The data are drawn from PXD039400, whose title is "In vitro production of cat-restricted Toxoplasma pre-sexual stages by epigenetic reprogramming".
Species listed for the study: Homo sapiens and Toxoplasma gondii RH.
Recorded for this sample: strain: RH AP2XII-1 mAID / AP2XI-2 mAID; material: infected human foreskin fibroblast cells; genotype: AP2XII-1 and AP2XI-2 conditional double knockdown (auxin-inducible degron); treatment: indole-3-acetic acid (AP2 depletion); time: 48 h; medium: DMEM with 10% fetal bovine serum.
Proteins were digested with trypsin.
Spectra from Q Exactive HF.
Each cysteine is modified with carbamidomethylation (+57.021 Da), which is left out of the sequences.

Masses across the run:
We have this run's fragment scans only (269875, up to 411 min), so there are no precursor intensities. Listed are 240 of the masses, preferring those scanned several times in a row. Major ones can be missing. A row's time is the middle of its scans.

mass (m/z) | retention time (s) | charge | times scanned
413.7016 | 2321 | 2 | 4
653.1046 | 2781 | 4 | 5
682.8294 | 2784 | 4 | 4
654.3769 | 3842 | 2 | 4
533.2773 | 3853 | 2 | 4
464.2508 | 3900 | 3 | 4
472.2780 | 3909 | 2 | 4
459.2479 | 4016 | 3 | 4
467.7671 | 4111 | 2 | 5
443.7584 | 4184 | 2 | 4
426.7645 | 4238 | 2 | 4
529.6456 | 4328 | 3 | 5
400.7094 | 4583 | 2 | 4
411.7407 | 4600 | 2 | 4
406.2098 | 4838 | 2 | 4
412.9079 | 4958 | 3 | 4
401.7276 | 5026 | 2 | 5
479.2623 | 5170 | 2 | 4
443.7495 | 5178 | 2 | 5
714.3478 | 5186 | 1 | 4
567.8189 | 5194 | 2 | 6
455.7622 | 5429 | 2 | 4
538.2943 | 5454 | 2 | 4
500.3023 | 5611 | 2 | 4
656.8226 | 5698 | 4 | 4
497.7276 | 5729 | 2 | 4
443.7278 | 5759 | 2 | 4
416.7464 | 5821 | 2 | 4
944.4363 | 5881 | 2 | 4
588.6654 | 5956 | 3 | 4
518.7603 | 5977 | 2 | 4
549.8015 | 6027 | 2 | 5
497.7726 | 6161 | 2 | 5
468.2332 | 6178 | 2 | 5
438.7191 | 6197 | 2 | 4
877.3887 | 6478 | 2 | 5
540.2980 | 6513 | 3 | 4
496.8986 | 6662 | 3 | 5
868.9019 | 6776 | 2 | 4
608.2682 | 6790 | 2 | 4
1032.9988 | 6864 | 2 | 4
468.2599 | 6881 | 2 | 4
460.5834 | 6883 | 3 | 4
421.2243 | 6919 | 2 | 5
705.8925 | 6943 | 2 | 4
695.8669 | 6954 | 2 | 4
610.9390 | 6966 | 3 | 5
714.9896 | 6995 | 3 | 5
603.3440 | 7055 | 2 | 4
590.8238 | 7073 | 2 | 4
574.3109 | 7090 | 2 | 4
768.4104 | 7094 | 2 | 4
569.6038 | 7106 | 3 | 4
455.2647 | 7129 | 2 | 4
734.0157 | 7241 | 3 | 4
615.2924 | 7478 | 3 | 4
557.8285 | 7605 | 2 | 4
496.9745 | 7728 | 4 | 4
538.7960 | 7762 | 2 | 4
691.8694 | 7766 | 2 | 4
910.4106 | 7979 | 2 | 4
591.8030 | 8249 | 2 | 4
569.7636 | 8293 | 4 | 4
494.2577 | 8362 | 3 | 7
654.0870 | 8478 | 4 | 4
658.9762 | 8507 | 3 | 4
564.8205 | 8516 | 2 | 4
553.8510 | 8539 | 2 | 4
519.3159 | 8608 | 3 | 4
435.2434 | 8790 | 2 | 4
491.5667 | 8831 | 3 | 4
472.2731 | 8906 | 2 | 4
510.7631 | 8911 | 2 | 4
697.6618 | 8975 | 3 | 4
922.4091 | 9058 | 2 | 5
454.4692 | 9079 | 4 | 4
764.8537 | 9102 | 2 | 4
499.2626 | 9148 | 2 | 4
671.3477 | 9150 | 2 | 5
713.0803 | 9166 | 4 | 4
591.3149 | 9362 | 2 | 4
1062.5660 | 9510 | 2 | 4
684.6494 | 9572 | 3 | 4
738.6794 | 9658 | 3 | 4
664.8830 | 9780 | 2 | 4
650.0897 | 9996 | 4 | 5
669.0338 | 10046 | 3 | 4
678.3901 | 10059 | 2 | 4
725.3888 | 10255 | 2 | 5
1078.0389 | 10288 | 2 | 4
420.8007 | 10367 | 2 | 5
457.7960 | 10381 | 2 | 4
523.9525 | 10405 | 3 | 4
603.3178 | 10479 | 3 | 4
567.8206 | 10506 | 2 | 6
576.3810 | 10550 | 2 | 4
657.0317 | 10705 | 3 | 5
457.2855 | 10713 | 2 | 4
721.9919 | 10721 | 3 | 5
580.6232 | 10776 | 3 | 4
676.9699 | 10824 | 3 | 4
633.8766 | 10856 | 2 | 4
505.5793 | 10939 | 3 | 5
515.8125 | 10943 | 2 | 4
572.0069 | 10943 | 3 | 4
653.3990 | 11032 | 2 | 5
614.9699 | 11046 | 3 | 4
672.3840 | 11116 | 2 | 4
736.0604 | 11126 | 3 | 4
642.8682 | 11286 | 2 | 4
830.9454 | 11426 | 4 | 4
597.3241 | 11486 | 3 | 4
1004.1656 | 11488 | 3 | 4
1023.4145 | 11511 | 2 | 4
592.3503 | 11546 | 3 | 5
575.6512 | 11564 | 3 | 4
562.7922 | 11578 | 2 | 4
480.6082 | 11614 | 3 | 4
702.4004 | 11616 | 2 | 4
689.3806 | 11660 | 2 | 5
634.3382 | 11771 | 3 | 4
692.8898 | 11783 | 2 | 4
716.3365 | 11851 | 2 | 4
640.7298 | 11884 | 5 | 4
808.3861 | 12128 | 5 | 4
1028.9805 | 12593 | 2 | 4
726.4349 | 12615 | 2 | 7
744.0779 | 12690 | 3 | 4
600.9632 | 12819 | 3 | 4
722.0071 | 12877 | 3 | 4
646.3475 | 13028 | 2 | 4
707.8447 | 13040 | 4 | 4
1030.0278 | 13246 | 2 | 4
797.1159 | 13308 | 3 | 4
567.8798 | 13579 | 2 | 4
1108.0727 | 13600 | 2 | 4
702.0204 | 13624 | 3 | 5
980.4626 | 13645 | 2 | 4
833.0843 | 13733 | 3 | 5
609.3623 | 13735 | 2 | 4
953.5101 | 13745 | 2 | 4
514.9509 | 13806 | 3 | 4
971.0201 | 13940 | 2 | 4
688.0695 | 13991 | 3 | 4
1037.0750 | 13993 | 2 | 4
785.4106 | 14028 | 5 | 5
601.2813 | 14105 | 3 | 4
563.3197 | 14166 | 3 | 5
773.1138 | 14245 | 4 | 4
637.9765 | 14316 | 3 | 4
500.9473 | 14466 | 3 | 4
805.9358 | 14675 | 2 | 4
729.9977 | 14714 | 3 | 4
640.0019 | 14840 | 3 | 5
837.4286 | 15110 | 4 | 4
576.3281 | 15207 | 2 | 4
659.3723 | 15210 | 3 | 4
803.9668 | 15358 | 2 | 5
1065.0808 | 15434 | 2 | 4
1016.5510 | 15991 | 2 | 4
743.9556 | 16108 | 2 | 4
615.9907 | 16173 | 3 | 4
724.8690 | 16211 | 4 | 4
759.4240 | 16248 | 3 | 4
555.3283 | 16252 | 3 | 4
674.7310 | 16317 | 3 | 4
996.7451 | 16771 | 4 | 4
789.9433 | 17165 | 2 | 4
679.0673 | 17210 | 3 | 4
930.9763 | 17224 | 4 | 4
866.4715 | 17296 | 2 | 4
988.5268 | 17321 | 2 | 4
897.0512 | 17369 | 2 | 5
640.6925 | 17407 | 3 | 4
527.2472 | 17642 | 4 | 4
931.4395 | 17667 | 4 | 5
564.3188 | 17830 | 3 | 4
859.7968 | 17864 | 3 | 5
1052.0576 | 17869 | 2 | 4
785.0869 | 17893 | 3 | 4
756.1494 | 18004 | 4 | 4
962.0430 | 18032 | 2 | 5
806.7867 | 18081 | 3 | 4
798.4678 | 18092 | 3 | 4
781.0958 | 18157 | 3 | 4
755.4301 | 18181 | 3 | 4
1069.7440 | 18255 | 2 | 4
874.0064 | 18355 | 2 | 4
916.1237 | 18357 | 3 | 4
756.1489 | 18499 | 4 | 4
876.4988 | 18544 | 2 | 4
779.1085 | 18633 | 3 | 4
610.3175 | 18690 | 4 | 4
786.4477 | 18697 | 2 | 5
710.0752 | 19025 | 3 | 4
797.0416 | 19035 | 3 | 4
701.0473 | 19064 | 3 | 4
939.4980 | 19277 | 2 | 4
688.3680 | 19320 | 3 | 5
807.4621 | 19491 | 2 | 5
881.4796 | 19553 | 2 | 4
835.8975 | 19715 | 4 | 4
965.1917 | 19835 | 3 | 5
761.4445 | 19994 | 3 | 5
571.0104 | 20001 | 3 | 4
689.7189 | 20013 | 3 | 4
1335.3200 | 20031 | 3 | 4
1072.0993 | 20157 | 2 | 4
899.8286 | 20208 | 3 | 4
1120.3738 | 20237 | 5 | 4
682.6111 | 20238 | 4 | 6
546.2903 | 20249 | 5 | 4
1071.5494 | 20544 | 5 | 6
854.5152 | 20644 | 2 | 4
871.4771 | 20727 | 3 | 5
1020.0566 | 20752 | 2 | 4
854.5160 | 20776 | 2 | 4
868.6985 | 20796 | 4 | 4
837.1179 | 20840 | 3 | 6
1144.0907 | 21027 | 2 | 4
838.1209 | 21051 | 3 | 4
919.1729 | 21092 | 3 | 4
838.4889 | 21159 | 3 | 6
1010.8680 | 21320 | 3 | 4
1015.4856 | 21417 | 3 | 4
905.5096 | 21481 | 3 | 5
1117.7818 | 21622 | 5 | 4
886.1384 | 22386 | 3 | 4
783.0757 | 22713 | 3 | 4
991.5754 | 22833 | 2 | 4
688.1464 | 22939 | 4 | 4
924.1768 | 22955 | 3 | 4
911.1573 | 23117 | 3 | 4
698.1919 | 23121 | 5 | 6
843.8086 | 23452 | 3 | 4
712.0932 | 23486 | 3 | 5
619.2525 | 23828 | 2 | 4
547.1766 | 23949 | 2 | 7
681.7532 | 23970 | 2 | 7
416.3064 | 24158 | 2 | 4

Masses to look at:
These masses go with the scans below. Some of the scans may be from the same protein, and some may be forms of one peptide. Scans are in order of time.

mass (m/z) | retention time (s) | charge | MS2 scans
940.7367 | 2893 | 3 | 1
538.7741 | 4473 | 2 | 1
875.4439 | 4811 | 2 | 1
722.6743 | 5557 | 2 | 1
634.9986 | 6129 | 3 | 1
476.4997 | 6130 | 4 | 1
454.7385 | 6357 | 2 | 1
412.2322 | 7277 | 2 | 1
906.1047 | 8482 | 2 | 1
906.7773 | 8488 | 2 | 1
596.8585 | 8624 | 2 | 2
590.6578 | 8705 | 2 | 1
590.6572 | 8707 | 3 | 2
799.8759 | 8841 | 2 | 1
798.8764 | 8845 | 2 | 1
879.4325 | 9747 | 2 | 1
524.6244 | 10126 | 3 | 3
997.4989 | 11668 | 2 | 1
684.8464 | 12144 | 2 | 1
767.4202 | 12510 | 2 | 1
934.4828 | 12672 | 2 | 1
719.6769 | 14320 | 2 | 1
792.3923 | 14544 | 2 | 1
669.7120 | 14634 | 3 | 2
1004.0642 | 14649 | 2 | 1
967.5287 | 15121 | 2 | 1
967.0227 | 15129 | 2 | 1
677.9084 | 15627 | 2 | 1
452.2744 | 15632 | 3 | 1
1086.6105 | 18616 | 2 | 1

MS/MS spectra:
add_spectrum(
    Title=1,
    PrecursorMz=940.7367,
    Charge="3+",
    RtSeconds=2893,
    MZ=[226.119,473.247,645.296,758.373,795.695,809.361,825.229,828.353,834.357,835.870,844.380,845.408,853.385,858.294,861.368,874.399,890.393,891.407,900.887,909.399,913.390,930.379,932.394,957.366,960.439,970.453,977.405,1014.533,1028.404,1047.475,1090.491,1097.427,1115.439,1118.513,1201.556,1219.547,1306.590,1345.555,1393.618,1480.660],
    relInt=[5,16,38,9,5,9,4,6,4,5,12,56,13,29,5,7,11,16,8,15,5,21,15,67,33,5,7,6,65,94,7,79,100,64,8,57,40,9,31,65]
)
Fragment ions: internal PQ 226.119, y4 473.247, y6 645.296, y7 758.373, y17-H2O^2 844.380, y8 845.408, y17^2 853.385, b8 858.294, b9 957.366, y9 960.439, b10 1028.404, y10 1047.475, b11-H2O 1097.427, b11 1115.439, y11 1118.513, y12-H2O 1201.556, y12 1219.547, y13 1306.590, y14 1393.618, y15 1480.660
Top candidate: NACHGSCAVASPQSSSTASDSIGDSNPR (99%)
Protein: 1-phosphatidylinositol 4-kinase (BN1205_050070, A0A125YNS6, Toxoplasma gondii)

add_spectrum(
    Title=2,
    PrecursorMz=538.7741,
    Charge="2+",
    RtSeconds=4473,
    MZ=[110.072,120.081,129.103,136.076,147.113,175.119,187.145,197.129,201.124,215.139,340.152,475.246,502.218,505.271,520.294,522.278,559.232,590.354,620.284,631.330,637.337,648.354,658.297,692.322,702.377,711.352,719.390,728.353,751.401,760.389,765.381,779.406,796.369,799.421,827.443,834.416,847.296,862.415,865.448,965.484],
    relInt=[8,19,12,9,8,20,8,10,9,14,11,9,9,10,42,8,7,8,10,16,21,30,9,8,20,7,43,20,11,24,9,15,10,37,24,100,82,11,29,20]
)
Fragment ions: y1 175.119, a2 215.139, b3-H2O 340.152, y4 520.294, y5-NH3 631.330, y5 648.354, y6 719.390, y7 834.416
Top candidate: ELDAQTLMR (99%)
Protein: GDA1/CD39 (Nucleoside phosphatase) family protein (TGRH88_066010, A0A7J6JX65, Toxoplasma gondii)

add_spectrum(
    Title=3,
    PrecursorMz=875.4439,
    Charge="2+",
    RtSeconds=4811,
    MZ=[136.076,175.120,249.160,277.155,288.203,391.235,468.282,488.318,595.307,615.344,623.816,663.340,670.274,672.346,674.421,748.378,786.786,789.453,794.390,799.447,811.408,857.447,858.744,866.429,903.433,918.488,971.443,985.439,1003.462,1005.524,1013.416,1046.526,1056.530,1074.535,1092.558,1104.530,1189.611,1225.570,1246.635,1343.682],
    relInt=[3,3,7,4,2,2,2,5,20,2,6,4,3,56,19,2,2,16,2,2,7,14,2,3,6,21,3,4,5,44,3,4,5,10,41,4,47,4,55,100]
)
Fragment ions: imm. Y 136.076, y1 175.120, a2 249.160, b2 277.155, y2 288.203, y4 488.318, y11^2 595.307, y12^2 623.816, y13-H2O^2 663.340, y13^2 672.346, y6 674.421, y7 789.453, precursor-NH3^2 866.429, y8 918.488, y9 1005.524, y10-H2O 1074.535, y10 1092.558, y11 1189.611, y12 1246.635, y13 1343.682
Top candidate: LYEPGPSSEDSVTVIR isolated at M+1 (99%)
Protein: 1-phosphatidylinositol 4-kinase (BN1205_050070, A0A125YNS6, Toxoplasma gondii)

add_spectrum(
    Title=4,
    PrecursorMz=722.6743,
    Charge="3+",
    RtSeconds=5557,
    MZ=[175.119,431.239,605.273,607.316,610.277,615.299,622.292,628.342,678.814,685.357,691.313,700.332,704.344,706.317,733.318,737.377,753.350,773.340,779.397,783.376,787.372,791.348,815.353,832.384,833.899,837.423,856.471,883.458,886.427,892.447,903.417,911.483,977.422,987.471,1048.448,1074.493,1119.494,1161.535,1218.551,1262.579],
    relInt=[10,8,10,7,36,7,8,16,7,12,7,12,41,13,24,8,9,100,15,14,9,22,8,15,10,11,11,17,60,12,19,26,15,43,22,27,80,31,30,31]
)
Fragment ions: nothing assigned
Top candidate: unassigned
A peptide near this m/z would explain some peaks: LTM[Oxidation]NEQVATSSTLYFQCR, 3+, precursor 722.34. Ions: y1 175.119, y4 610.277, b6 733.318, y5 773.340, b7 832.384, y6 886.427, y7 987.471, y9 1161.535, y10 1262.579

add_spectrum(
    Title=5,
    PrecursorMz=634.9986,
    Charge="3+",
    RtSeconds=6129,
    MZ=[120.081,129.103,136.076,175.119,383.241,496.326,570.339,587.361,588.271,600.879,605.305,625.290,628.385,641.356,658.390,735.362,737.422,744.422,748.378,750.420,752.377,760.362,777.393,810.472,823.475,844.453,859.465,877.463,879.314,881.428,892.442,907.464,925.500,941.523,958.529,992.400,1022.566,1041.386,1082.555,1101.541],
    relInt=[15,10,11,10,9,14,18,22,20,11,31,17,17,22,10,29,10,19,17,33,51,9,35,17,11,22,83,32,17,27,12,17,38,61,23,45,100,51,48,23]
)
Fragment ions: imm. F 120.081, y1-H2O 129.103, y3 383.241, y4 496.326, b5-NH3 588.271, b5 605.305, b6 752.377, y7 810.472, b7 881.428, y8 925.500, y9 1022.566
Top candidate: KQSFNFEPDNTVLHVK (90%)
Protein: Ubiquitin family protein (BN1205_057947, A0A125YX02, Toxoplasma gondii)

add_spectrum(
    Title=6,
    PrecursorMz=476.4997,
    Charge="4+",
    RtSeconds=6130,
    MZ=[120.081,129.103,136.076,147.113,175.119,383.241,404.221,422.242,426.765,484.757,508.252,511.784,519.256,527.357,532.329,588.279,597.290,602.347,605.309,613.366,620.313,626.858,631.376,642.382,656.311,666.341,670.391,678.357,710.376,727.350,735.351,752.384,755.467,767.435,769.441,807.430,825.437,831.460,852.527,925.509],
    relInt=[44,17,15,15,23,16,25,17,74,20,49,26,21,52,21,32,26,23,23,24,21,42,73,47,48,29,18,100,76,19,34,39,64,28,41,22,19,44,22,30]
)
The same neutral mass as scan 5, in a different charge state and at about the same time. Shared peaks include scan 5's b5, b6, y3 and y8.
Fragment ions: imm. F 120.081, y1-H2O 129.103, y1 147.113, y3 383.241, y9^2 511.784, b5-NH3 588.279, b5 605.309, b6-NH3 735.351, b6 752.384, y8 925.509
Top candidate: KQSFNFEPDNTVLHVK (90%)
Protein: Ubiquitin family protein (BN1205_057947, A0A125YX02, Toxoplasma gondii)

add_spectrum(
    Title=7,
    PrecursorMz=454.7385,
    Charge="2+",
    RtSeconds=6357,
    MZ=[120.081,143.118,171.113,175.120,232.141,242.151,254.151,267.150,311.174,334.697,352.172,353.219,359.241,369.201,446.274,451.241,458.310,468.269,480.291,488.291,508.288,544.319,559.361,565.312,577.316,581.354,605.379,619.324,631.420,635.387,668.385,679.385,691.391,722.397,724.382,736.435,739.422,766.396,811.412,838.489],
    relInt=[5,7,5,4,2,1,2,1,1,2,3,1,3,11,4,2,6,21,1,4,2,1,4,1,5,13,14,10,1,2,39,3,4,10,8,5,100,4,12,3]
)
Fragment ions: imm. F 120.081, y1 175.120, y3 359.241, y4 458.310, y5 605.379
Top candidate: DGMFVALR (85%); else another sequence or form (15%)
Protein: GDA1/CD39 (Nucleoside phosphatase) family protein (TGRH88_066010, A0A7J6JX65, Toxoplasma gondii)

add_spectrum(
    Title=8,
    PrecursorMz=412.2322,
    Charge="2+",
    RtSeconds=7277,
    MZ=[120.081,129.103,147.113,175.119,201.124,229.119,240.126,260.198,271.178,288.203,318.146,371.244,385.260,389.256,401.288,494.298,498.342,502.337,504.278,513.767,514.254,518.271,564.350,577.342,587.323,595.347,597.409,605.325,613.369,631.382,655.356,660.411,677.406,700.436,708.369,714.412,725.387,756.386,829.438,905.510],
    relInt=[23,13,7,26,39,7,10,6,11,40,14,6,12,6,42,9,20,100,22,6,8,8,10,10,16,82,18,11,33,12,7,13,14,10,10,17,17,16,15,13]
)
Fragment ions: imm. F 120.081, y1-H2O 129.103, y1 147.113, a2 201.124, b2 229.119, y2 260.198, y3-H2O 389.256, y4 494.298, y5-H2O 577.342, y5 595.347
Top candidate: DITSFLK (95%)
Protein: Cytochrome P450 2U1 (CYP2U1, Q7Z449, Homo sapiens)

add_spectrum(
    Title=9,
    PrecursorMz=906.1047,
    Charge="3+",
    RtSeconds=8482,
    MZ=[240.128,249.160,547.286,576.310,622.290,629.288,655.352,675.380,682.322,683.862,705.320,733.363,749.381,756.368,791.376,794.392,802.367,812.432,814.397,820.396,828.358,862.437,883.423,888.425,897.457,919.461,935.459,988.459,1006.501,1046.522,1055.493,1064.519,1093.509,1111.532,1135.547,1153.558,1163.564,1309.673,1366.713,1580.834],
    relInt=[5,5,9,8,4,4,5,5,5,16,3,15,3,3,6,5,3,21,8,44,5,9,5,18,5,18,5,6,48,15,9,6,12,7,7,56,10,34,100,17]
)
Fragment ions: y10-H2O^2 547.286, y5 576.310, y12^2 655.352, y6 675.380, y13^2 683.862, y7 812.432, y12 1309.673, y13 1366.713, y15 1580.834
Top candidate: GFEQACSAGEVTIGPTGEIHVSSNLR (60%); else another sequence or form (40%)
Protein: GDA1/CD39 (Nucleoside phosphatase) family protein (TGRH88_066010, A0A7J6JX65, Toxoplasma gondii), if the peptide is right
Probable second peptide in the scan: GTVTEDEKQALSGNEFSVSWSTSPR, 3+, precursor 904.77. Ions: y6 733.363, y7 820.396, y8 919.461, b9 988.459, y9 1006.501, y10 1153.558

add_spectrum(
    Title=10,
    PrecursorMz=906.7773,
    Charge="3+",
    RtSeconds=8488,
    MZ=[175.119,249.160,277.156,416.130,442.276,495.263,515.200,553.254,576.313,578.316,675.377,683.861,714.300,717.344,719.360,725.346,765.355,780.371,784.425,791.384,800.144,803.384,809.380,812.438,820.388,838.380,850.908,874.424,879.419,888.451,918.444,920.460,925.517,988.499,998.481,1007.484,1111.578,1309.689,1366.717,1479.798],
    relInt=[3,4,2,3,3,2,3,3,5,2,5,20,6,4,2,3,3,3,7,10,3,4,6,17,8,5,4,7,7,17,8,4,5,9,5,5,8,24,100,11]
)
Fragment ions: y1 175.119, y5 576.313, y6 675.377, y13^2 683.861, y7 812.438, y8 925.517, y10 1111.578, y12 1309.689, y13 1366.717, y14 1479.798
Top candidate: GFEQACSAGEVTIGPTGEIHVSSNLR isolated at M+2 (90%)
Protein: GDA1/CD39 (Nucleoside phosphatase) family protein (TGRH88_066010, A0A7J6JX65, Toxoplasma gondii)

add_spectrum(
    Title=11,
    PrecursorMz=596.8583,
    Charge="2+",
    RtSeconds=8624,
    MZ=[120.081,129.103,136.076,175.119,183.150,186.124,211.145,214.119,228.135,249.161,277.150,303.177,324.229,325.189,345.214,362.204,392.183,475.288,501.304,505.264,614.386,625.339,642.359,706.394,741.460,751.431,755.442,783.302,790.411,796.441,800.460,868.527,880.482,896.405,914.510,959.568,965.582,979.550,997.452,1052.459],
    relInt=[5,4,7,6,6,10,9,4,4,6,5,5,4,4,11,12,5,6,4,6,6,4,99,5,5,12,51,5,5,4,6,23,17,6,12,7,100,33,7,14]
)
Fragment ions: y1 175.119, internal PL-CO 183.150, internal PL 211.145, b2 228.135, y2 303.177, internal PLL 324.229, b3 325.189, y5-NH3 625.339, y5 642.359, y6 755.442, y7 868.527, y8 965.582
Top candidate: INPLLPLEQR (99%)
Protein: GDA1/CD39 (Nucleoside phosphatase) family protein (TGRH88_066010, A0A7J6JX65, Toxoplasma gondii)

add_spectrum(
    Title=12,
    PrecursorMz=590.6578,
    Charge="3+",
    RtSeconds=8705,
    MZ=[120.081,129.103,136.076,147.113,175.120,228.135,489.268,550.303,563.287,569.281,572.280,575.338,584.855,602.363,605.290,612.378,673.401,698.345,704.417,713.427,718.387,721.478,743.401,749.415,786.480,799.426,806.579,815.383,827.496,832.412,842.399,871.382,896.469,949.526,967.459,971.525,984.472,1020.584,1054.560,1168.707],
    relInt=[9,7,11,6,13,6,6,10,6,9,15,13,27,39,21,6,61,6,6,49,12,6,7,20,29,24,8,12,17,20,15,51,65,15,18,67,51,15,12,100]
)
Fragment ions: y1 175.120, y5 602.363, y6 673.401, y12-H2O^2 704.417, y12^2 713.427, y7 786.480, b8 871.382, b9-NH3 967.459, b9 984.472
Top candidate: GGDDLRQELLASQLVR (90%)
Protein: 1-phosphatidylinositol 4-kinase (BN1205_050070, A0A125YNS6, Toxoplasma gondii)

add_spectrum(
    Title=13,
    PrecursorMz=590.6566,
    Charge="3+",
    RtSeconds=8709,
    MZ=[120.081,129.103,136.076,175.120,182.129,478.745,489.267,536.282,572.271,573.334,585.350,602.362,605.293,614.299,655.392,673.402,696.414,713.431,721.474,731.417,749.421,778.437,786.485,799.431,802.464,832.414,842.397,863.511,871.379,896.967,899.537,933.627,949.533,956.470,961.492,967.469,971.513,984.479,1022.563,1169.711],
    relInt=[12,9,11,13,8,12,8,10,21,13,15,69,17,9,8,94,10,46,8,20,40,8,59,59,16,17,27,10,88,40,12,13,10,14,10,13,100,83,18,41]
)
The same precursor as scan 12 and at about the same time. The peaks in common include scan 12's b9, y1, y5, y6, y7 and y12^2.
Fragment ions: y1 175.120, y5 602.362, b6 614.299, y6-H2O 655.392, y6 673.402, y12^2 713.431, y7 786.485, b9 984.479
Top candidate: GGDDLRQELLASQLVR (90%)
Protein: 1-phosphatidylinositol 4-kinase (BN1205_050070, A0A125YNS6, Toxoplasma gondii)

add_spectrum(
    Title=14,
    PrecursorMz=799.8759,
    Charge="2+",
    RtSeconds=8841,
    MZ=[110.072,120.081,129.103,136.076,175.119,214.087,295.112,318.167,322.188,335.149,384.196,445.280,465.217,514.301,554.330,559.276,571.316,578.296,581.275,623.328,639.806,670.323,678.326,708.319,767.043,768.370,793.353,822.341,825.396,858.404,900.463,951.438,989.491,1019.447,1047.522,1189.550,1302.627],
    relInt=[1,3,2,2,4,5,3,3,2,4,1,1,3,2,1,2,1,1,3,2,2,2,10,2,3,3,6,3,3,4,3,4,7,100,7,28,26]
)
Fragment ions: imm. F 120.081, y1 175.119, b2 295.112, b4 465.217, b5-CH4SO 514.301, b5 578.296, y5 678.326, y6 793.353, y8 1019.447, y10 1189.550, y11 1302.627
Top candidate: FM[Oxidation]IGLPEDTCIER isolated at M+2 (99%)
Protein: 1-phosphatidylinositol 4-kinase (BN1205_050070, A0A125YNS6, Toxoplasma gondii)

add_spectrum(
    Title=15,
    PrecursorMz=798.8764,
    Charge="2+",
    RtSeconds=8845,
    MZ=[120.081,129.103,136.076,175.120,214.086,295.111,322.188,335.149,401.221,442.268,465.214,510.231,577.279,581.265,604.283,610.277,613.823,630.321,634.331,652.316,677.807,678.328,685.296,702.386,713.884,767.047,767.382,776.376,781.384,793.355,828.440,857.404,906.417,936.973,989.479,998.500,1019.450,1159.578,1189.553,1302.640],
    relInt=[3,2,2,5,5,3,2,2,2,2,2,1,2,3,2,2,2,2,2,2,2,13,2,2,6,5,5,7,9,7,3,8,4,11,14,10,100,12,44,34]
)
Fragment ions: imm. F 120.081, y1 175.120, b2 295.111, b4-CH4SO 401.221, b4 465.214, y8^2 510.231, y4 577.279, y5 678.328, y6 793.355, y8 1019.450, y10 1189.553, y11 1302.640
Top candidate: FM[Oxidation]IGLPEDTCIER (99%)
Protein: 1-phosphatidylinositol 4-kinase (BN1205_050070, A0A125YNS6, Toxoplasma gondii)

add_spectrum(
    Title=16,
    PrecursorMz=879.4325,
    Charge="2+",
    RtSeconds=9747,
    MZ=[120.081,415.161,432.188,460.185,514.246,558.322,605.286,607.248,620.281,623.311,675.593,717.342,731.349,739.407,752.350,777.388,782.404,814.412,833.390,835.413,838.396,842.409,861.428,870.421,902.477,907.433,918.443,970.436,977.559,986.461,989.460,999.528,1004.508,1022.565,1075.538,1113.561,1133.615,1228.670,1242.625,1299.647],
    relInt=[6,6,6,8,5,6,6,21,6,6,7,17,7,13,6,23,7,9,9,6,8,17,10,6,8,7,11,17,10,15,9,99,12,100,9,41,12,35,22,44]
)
Fragment ions: imm. F 120.081, a4 432.188, b4 460.185, b5 607.248, precursor-H2O^2 870.421, y9 1022.565, y10-H2O 1133.615
Top candidate: [Gln->pyro-Glu]-QSFNFEPDNTVLHVK (45%); else another sequence or form (55%)
Protein: Ubiquitin family protein (BN1205_057947, A0A125YX02, Toxoplasma gondii), if the peptide is right

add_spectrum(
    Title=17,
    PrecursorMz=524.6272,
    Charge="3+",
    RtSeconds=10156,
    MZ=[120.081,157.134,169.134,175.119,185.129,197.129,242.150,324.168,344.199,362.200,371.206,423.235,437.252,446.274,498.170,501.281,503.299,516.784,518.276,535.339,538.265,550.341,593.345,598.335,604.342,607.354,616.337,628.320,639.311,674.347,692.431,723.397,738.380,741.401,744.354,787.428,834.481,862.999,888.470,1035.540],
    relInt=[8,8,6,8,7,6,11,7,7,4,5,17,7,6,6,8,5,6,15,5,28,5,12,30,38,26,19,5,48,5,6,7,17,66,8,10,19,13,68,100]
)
Fragment ions: imm. F 120.081, a2 157.134, internal VP-CO 169.134, y1 175.119, b2 185.129, internal VP 197.129, b3 242.150, internal PVF 344.199, y7-H2O^2 362.200, y7^2 371.206, y5 503.299, y9^2 518.276, y6 604.342, y11^2 616.337, y7-H2O 723.397, y7 741.401, y8 888.470, y9 1035.540
Top candidate: ALGVPVFFHTTAGVR (99%)
Protein: GDA1/CD39 (Nucleoside phosphatase) family protein (TGRH88_066010, A0A7J6JX65, Toxoplasma gondii)
Probable second peptide in the scan: VSHLLGINVTDFTR, 3+, precursor 524.62. Ions: b3 324.168, y3 423.235, b4 437.252, y4 538.265, b6 607.354, y5 639.311, y6 738.380, b8 834.481

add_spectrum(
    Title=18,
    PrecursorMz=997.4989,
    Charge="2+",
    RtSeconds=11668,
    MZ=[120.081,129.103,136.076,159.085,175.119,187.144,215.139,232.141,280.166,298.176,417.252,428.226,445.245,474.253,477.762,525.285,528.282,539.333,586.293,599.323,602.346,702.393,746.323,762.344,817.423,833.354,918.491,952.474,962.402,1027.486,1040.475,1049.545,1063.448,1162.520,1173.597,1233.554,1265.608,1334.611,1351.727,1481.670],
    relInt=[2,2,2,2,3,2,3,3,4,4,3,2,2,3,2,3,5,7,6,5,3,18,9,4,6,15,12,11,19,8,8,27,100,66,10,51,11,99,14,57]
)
Fragment ions: imm. F 120.081, y1 175.119, a2 187.144, b2 215.139, y2 232.141, internal LPS-H2O 280.166, internal LPS 298.176, internal PSLF 445.245, y5 586.293, y6 746.323, y7 833.354, y8 962.402, y9 1063.448, y10 1162.520, y11 1233.554, y12 1334.611, y13 1481.670
Top candidate: TLPSLFTAVTESCPQEGR isolated at M+1 (99%)
Protein: GDA1/CD39 (Nucleoside phosphatase) family protein (TGRH88_066010, A0A7J6JX65, Toxoplasma gondii)

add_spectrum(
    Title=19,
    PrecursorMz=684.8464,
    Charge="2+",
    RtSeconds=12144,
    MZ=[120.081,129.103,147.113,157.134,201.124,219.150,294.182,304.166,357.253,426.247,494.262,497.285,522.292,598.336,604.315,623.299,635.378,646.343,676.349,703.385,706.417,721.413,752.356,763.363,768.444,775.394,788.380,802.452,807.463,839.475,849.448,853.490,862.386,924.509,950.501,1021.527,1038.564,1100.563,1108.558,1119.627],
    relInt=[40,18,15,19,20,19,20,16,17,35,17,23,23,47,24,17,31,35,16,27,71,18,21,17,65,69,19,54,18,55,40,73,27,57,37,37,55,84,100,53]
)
Fragment ions: imm. F 120.081, y1-H2O 129.103, y1 147.113, y2 294.182, y4 522.292, y5 635.378, y6 706.417, y7 853.490, y8 924.509, y9-NH3 1021.527, y9 1038.564
Top candidate: NSENAFAIDLFK (99%)
Protein: 1-phosphatidylinositol 4-kinase (BN1205_050070, A0A125YNS6, Toxoplasma gondii)

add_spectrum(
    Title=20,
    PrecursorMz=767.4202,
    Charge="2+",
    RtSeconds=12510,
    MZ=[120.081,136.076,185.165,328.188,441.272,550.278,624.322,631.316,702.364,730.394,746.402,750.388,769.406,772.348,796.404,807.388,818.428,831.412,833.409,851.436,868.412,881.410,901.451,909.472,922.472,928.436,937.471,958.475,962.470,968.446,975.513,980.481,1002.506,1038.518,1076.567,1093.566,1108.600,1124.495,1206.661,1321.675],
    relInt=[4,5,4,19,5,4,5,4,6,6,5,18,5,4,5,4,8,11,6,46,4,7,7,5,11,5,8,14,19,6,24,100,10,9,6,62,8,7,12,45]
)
Fragment ions: imm. F 120.081, a2 185.165, b3 328.188, b4 441.272, y4 550.278, y12-NH3^2 702.364, y6 750.388, y7 851.436, y8-H2O 962.470, y8 980.481, y9 1093.566, y11 1321.675
Top candidate: IVDLIETSINNFR (99%)
Protein: 1-phosphatidylinositol 4-kinase (BN1205_050070, A0A125YNS6, Toxoplasma gondii)

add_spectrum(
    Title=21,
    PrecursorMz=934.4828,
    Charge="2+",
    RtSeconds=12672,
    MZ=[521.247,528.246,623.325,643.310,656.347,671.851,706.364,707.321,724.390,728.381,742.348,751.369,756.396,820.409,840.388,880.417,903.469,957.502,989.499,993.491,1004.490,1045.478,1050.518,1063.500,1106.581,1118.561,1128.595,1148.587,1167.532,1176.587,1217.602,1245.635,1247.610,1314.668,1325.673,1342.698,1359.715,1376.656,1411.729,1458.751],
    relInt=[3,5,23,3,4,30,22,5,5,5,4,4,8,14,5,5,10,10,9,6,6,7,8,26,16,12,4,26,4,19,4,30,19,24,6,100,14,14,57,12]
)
Fragment ions: internal PPVEGY 643.310, y5 656.347, y12^2 706.364, y8 989.499, y9 1118.561, y10 1217.602, y11 1314.668, b13 1359.715, y12 1411.729
Top candidate: AINASPPVEGYLFFTNK (90%)
Protein: GDA1/CD39 (Nucleoside phosphatase) family protein (TGRH88_066010, A0A7J6JX65, Toxoplasma gondii)

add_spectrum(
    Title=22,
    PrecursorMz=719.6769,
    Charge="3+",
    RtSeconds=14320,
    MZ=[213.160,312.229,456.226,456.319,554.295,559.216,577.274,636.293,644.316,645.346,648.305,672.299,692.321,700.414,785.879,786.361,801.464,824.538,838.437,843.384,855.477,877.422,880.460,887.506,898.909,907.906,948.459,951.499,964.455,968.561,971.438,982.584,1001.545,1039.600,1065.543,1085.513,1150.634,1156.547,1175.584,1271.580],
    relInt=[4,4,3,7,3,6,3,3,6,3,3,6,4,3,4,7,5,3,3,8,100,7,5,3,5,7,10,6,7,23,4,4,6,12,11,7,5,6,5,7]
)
Fragment ions: y4 577.274, y11^2 636.293, y13^2 785.879, y14^2 843.384, y7 877.422, y15-H2O^2 898.909, y15^2 907.906, y8 948.459, y16^2 964.455, y9 1085.513, y10 1156.547, y11 1271.580
Top candidate: DLLEDWLDAHAGKDWESR isolated at M+1 (99%)
Protein: GDA1/CD39 (Nucleoside phosphatase) family protein (TGRH88_066010, A0A7J6JX65, Toxoplasma gondii)

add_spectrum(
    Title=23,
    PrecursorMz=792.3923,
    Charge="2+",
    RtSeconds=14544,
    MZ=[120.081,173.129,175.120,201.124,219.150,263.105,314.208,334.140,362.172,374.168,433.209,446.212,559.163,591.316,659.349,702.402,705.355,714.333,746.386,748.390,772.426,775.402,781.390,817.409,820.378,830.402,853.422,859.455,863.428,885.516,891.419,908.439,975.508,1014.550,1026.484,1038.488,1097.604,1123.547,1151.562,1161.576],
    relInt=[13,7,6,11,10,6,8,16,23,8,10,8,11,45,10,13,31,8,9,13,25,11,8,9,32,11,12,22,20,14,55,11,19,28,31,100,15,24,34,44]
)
Fragment ions: imm. F 120.081, y2-NH3 201.124, a2 219.150, internal FD 263.105, internal FDA 334.140, b3 362.172, internal PFE 374.168, b4 433.209, y8^2 446.212, y5 591.316, y6 705.355, b7-H2O 746.386, y7 820.378, y8 891.419, y9 1038.488, y10 1151.562
Top candidate: VFDALFADNPFEAK (99%)
Protein: 1-phosphatidylinositol 4-kinase (BN1205_050070, A0A125YNS6, Toxoplasma gondii)

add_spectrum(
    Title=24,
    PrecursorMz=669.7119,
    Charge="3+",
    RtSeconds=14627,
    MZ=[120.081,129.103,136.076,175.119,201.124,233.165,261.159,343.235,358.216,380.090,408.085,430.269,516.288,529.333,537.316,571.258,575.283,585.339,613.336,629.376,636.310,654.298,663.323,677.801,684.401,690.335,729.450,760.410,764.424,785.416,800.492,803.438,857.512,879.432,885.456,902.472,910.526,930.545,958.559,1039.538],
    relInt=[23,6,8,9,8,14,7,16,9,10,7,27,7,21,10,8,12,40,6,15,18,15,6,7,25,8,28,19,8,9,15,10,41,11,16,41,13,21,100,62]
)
Fragment ions: imm. F 120.081, y1-H2O 129.103, internal IS 201.124, a2 233.165, b2 261.159, y3 343.235, internal PLF 358.216, y4 430.269, y5 529.333, b6-H2O 575.283, b7 690.335, y7 729.450, b8-H2O 785.416, y8 800.492, b8 803.438, y9 857.512, y19^2 930.545, y10 958.559
Top candidate: FISSSAPLFVTGASLVSPVK (99%)
Protein: GDA1/CD39 (Nucleoside phosphatase) family protein (TGRH88_066010, A0A7J6JX65, Toxoplasma gondii)

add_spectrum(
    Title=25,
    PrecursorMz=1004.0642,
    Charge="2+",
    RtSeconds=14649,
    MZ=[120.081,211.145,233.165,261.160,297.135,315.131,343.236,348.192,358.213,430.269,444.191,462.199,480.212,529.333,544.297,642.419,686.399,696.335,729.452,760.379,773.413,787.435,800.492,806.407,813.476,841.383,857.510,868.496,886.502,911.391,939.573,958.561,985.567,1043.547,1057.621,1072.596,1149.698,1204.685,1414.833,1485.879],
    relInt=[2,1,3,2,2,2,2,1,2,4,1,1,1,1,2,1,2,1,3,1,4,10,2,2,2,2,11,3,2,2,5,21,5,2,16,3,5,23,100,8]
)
Same neutral mass as scan 24, in a different charge state and at about the same time. Recurring here: that scan's b2, y3, y4, y5, y7, y8, y9 and y10.
Fragment ions: imm. F 120.081, internal PL 211.145, a2 233.165, b2 261.160, y3 343.236, b3 348.192, internal PLF 358.213, y4 430.269, y5 529.333, y6 642.419, y7 729.452, y8 800.492, y9 857.510, y10 958.561, y11 1057.621, y12 1204.685, y14 1414.833, y15 1485.879
Top candidate: FISSSAPLFVTGASLVSPVK (99%)
Protein: GDA1/CD39 (Nucleoside phosphatase) family protein (TGRH88_066010, A0A7J6JX65, Toxoplasma gondii)

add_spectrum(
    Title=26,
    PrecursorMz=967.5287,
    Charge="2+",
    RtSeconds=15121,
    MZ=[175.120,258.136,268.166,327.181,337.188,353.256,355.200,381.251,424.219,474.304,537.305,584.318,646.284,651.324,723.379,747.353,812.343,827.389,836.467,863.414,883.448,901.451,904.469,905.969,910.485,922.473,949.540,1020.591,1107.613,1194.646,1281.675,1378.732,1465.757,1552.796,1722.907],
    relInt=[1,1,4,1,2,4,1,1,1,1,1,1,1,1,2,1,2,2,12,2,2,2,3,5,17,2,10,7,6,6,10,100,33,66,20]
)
Fragment ions: y1 175.120, b3 268.166, a4 353.256, internal PGLS 355.200, b4 381.251, y4 474.304, b6-H2O 537.305, y8 836.467, y19^2 910.485, y9 949.540, y10 1020.591, y11 1107.613, y12 1194.646, y13 1281.675, y14 1378.732, y15 1465.757, y16 1552.796, y18 1722.907
Top candidate: LPGLSSPSSSALGSFASLVR isolated at M+1 (99%)
Protein: 1-phosphatidylinositol 4-kinase (BN1205_050070, A0A125YNS6, Toxoplasma gondii)

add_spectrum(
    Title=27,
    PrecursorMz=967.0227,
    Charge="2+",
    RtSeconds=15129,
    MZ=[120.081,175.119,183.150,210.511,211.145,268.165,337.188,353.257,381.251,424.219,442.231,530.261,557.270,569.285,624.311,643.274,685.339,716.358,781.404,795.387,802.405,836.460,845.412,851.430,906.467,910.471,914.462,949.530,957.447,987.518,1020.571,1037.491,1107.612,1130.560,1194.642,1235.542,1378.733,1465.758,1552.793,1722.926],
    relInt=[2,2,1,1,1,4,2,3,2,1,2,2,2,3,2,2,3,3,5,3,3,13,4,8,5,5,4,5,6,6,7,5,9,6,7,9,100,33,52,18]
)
Fragment ions: imm. F 120.081, y1 175.119, a2 183.150, b2 211.145, b3 268.165, a4 353.257, b4 381.251, internal PGLSS 442.231, y8 836.460, y19^2 910.471, y9 949.530, y10 1020.571, y11 1107.612, y12 1194.642, y14 1378.733, y15 1465.758, y16 1552.793, y18 1722.926
Top candidate: LPGLSSPSSSALGSFASLVR (99%)
Protein: 1-phosphatidylinositol 4-kinase (BN1205_050070, A0A125YNS6, Toxoplasma gondii)

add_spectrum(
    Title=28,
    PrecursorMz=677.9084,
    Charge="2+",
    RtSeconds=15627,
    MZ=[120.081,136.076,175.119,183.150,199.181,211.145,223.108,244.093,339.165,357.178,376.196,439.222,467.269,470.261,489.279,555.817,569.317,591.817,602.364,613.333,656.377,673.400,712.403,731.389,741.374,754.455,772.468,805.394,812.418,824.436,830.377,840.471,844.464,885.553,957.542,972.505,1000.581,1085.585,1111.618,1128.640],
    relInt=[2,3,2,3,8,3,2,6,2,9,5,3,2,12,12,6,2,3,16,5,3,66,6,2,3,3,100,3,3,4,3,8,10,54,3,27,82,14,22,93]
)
Fragment ions: y1 175.119, a2 199.181, internal QD 244.093, internal IQD 357.178, y3 376.196, b4 470.261, y4 489.279, y10-H2O^2 555.817, y5 602.364, y6-NH3 656.377, y6 673.400, y7-H2O 754.455, y7 772.468, y8 885.553, y9 1000.581, y10-NH3 1111.618, y10 1128.640
Top candidate: LIQDIVALLNSR (99%)
Protein: GDA1/CD39 (Nucleoside phosphatase) family protein (TGRH88_066010, A0A7J6JX65, Toxoplasma gondii)

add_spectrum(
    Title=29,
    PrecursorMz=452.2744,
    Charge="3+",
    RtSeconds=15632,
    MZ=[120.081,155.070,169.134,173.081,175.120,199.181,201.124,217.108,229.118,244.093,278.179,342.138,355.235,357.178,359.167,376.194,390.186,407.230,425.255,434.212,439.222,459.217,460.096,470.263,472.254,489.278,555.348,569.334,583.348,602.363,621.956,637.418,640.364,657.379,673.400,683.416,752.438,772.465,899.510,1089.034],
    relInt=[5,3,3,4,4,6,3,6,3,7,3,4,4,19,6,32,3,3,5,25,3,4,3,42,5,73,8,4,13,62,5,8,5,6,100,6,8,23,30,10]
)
The same neutral mass as scan 28, in a different charge state and at about the same time. Shared peaks include scan 28's b4, y1, y3, y4, y5, y6 and y7.
Fragment ions: y1 175.120, a2 199.181, internal DI-CO 201.124, internal DI 229.118, internal QD 244.093, b3 355.235, internal IQD 357.178, y3-NH3 359.167, y3 376.194, b4 470.263, y4-NH3 472.254, y4 489.278, a5 555.348, b5 583.348, y5 602.363, y6 673.400, y7 772.465
Top candidate: LIQDIVALLNSR (99%)
Protein: GDA1/CD39 (Nucleoside phosphatase) family protein (TGRH88_066010, A0A7J6JX65, Toxoplasma gondii)

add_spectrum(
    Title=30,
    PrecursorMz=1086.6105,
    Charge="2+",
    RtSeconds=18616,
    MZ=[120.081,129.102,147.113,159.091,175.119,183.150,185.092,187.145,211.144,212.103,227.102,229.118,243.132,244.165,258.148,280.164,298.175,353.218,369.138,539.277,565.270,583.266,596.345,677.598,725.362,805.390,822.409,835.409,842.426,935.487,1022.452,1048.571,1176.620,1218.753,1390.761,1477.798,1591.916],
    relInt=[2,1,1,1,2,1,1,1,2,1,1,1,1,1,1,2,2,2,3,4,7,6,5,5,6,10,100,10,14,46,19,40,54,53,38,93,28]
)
Fragment ions: imm. F 120.081, y1 175.119, internal PL-CO 183.150, internal PL 211.144, internal NP 212.103, internal PLS-H2O 280.164, internal PLS 298.175, y7 725.362, y8-NH3 805.390, y8 822.409, y9 935.487, y10 1048.571, y11 1176.620, y13 1390.761, y14 1477.798
Top candidate: LGNPLSLSTLQLLPFSTSGAR (90%)
Protein: 1-phosphatidylinositol 4-kinase (BN1205_050070, A0A125YNS6, Toxoplasma gondii)

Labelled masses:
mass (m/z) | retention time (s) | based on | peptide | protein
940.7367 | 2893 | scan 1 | NACHGSCAVASPQSSSTASDSIGDSNPR | 1-phosphatidylinositol 4-kinase (A0A125YNS6)
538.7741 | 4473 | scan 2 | ELDAQTLMR | GDA1/CD39 (Nucleoside phosphatase) family protein (A0A7J6JX65)
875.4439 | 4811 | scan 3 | LYEPGPSSEDSVTVIR isolated at M+1 | 1-phosphatidylinositol 4-kinase (A0A125YNS6)
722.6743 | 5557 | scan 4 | unknown | -
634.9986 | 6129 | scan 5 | KQSFNFEPDNTVLHVK | Ubiquitin family protein (A0A125YX02)
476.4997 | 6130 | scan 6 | KQSFNFEPDNTVLHVK | Ubiquitin family protein (A0A125YX02)
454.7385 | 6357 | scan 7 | DGMFVALR | GDA1/CD39 (Nucleoside phosphatase) family protein (A0A7J6JX65)
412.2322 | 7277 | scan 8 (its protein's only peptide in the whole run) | DITSFLK | CYP2U1 (rests on one peptide)
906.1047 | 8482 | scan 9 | GFEQACSAGEVTIGPTGEIHVSSNLR (uncertain) | GDA1/CD39 (Nucleoside phosphatase) family protein (A0A7J6JX65), if the peptide is right
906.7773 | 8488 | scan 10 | GFEQACSAGEVTIGPTGEIHVSSNLR isolated at M+2 | GDA1/CD39 (Nucleoside phosphatase) family protein (A0A7J6JX65)
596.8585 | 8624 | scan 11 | INPLLPLEQR | GDA1/CD39 (Nucleoside phosphatase) family protein (A0A7J6JX65)
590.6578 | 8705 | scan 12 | GGDDLRQELLASQLVR | 1-phosphatidylinositol 4-kinase (A0A125YNS6)
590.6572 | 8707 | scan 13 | GGDDLRQELLASQLVR | 1-phosphatidylinositol 4-kinase (A0A125YNS6)
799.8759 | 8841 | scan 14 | FM[Oxidation]IGLPEDTCIER isolated at M+2 | 1-phosphatidylinositol 4-kinase (A0A125YNS6)
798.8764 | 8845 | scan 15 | FM[Oxidation]IGLPEDTCIER | 1-phosphatidylinositol 4-kinase (A0A125YNS6)
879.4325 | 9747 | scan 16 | [Gln->pyro-Glu]-QSFNFEPDNTVLHVK (only a guess) | Ubiquitin family protein (A0A125YX02), if the peptide is right
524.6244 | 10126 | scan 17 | ALGVPVFFHTTAGVR | GDA1/CD39 (Nucleoside phosphatase) family protein (A0A7J6JX65)
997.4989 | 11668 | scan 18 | TLPSLFTAVTESCPQEGR isolated at M+1 | GDA1/CD39 (Nucleoside phosphatase) family protein (A0A7J6JX65)
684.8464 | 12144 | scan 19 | NSENAFAIDLFK | 1-phosphatidylinositol 4-kinase (A0A125YNS6)
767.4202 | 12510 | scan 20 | IVDLIETSINNFR | 1-phosphatidylinositol 4-kinase (A0A125YNS6)
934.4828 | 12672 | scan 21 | AINASPPVEGYLFFTNK | GDA1/CD39 (Nucleoside phosphatase) family protein (A0A7J6JX65)
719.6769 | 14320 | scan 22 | DLLEDWLDAHAGKDWESR isolated at M+1 | GDA1/CD39 (Nucleoside phosphatase) family protein (A0A7J6JX65)
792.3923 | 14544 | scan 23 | VFDALFADNPFEAK | 1-phosphatidylinositol 4-kinase (A0A125YNS6)
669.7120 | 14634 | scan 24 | FISSSAPLFVTGASLVSPVK | GDA1/CD39 (Nucleoside phosphatase) family protein (A0A7J6JX65)
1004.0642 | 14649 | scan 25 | FISSSAPLFVTGASLVSPVK | GDA1/CD39 (Nucleoside phosphatase) family protein (A0A7J6JX65)
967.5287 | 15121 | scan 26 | LPGLSSPSSSALGSFASLVR isolated at M+1 | 1-phosphatidylinositol 4-kinase (A0A125YNS6)
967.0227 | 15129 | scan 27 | LPGLSSPSSSALGSFASLVR | 1-phosphatidylinositol 4-kinase (A0A125YNS6)
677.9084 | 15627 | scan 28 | LIQDIVALLNSR | GDA1/CD39 (Nucleoside phosphatase) family protein (A0A7J6JX65)
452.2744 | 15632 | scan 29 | LIQDIVALLNSR | GDA1/CD39 (Nucleoside phosphatase) family protein (A0A7J6JX65)
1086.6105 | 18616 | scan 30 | LGNPLSLSTLQLLPFSTSGAR | 1-phosphatidylinositol 4-kinase (A0A125YNS6)

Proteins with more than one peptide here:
- Scans 1, 3, 12, 13, 14, 15, 19, 20, 23, 26, 27 and 30: 9 peptides of 1-phosphatidylinositol 4-kinase (BN1205_050070, A0A125YNS6, Toxoplasma gondii). These scans cover residues 311-330, 494-505, 559-586, 676-696, 1086-1101, 1333-1348, 1402-1415 and 1543-1568 of its 1583 residues.
- Scans 2, 7, 10, 11, 17, 18, 21, 22, 24, 25, 28 and 29: 10 peptides of GDA1/CD39 (Nucleoside phosphatase) family protein (TGRH88_066010, A0A7J6JX65, Toxoplasma gondii). These scans cover residues 261-278, 299-325, 341-352, 363-377, 385-392, 394-410, 546-571, 604-613 and 666-685 of its 857 residues. Scan 9 may belong here too.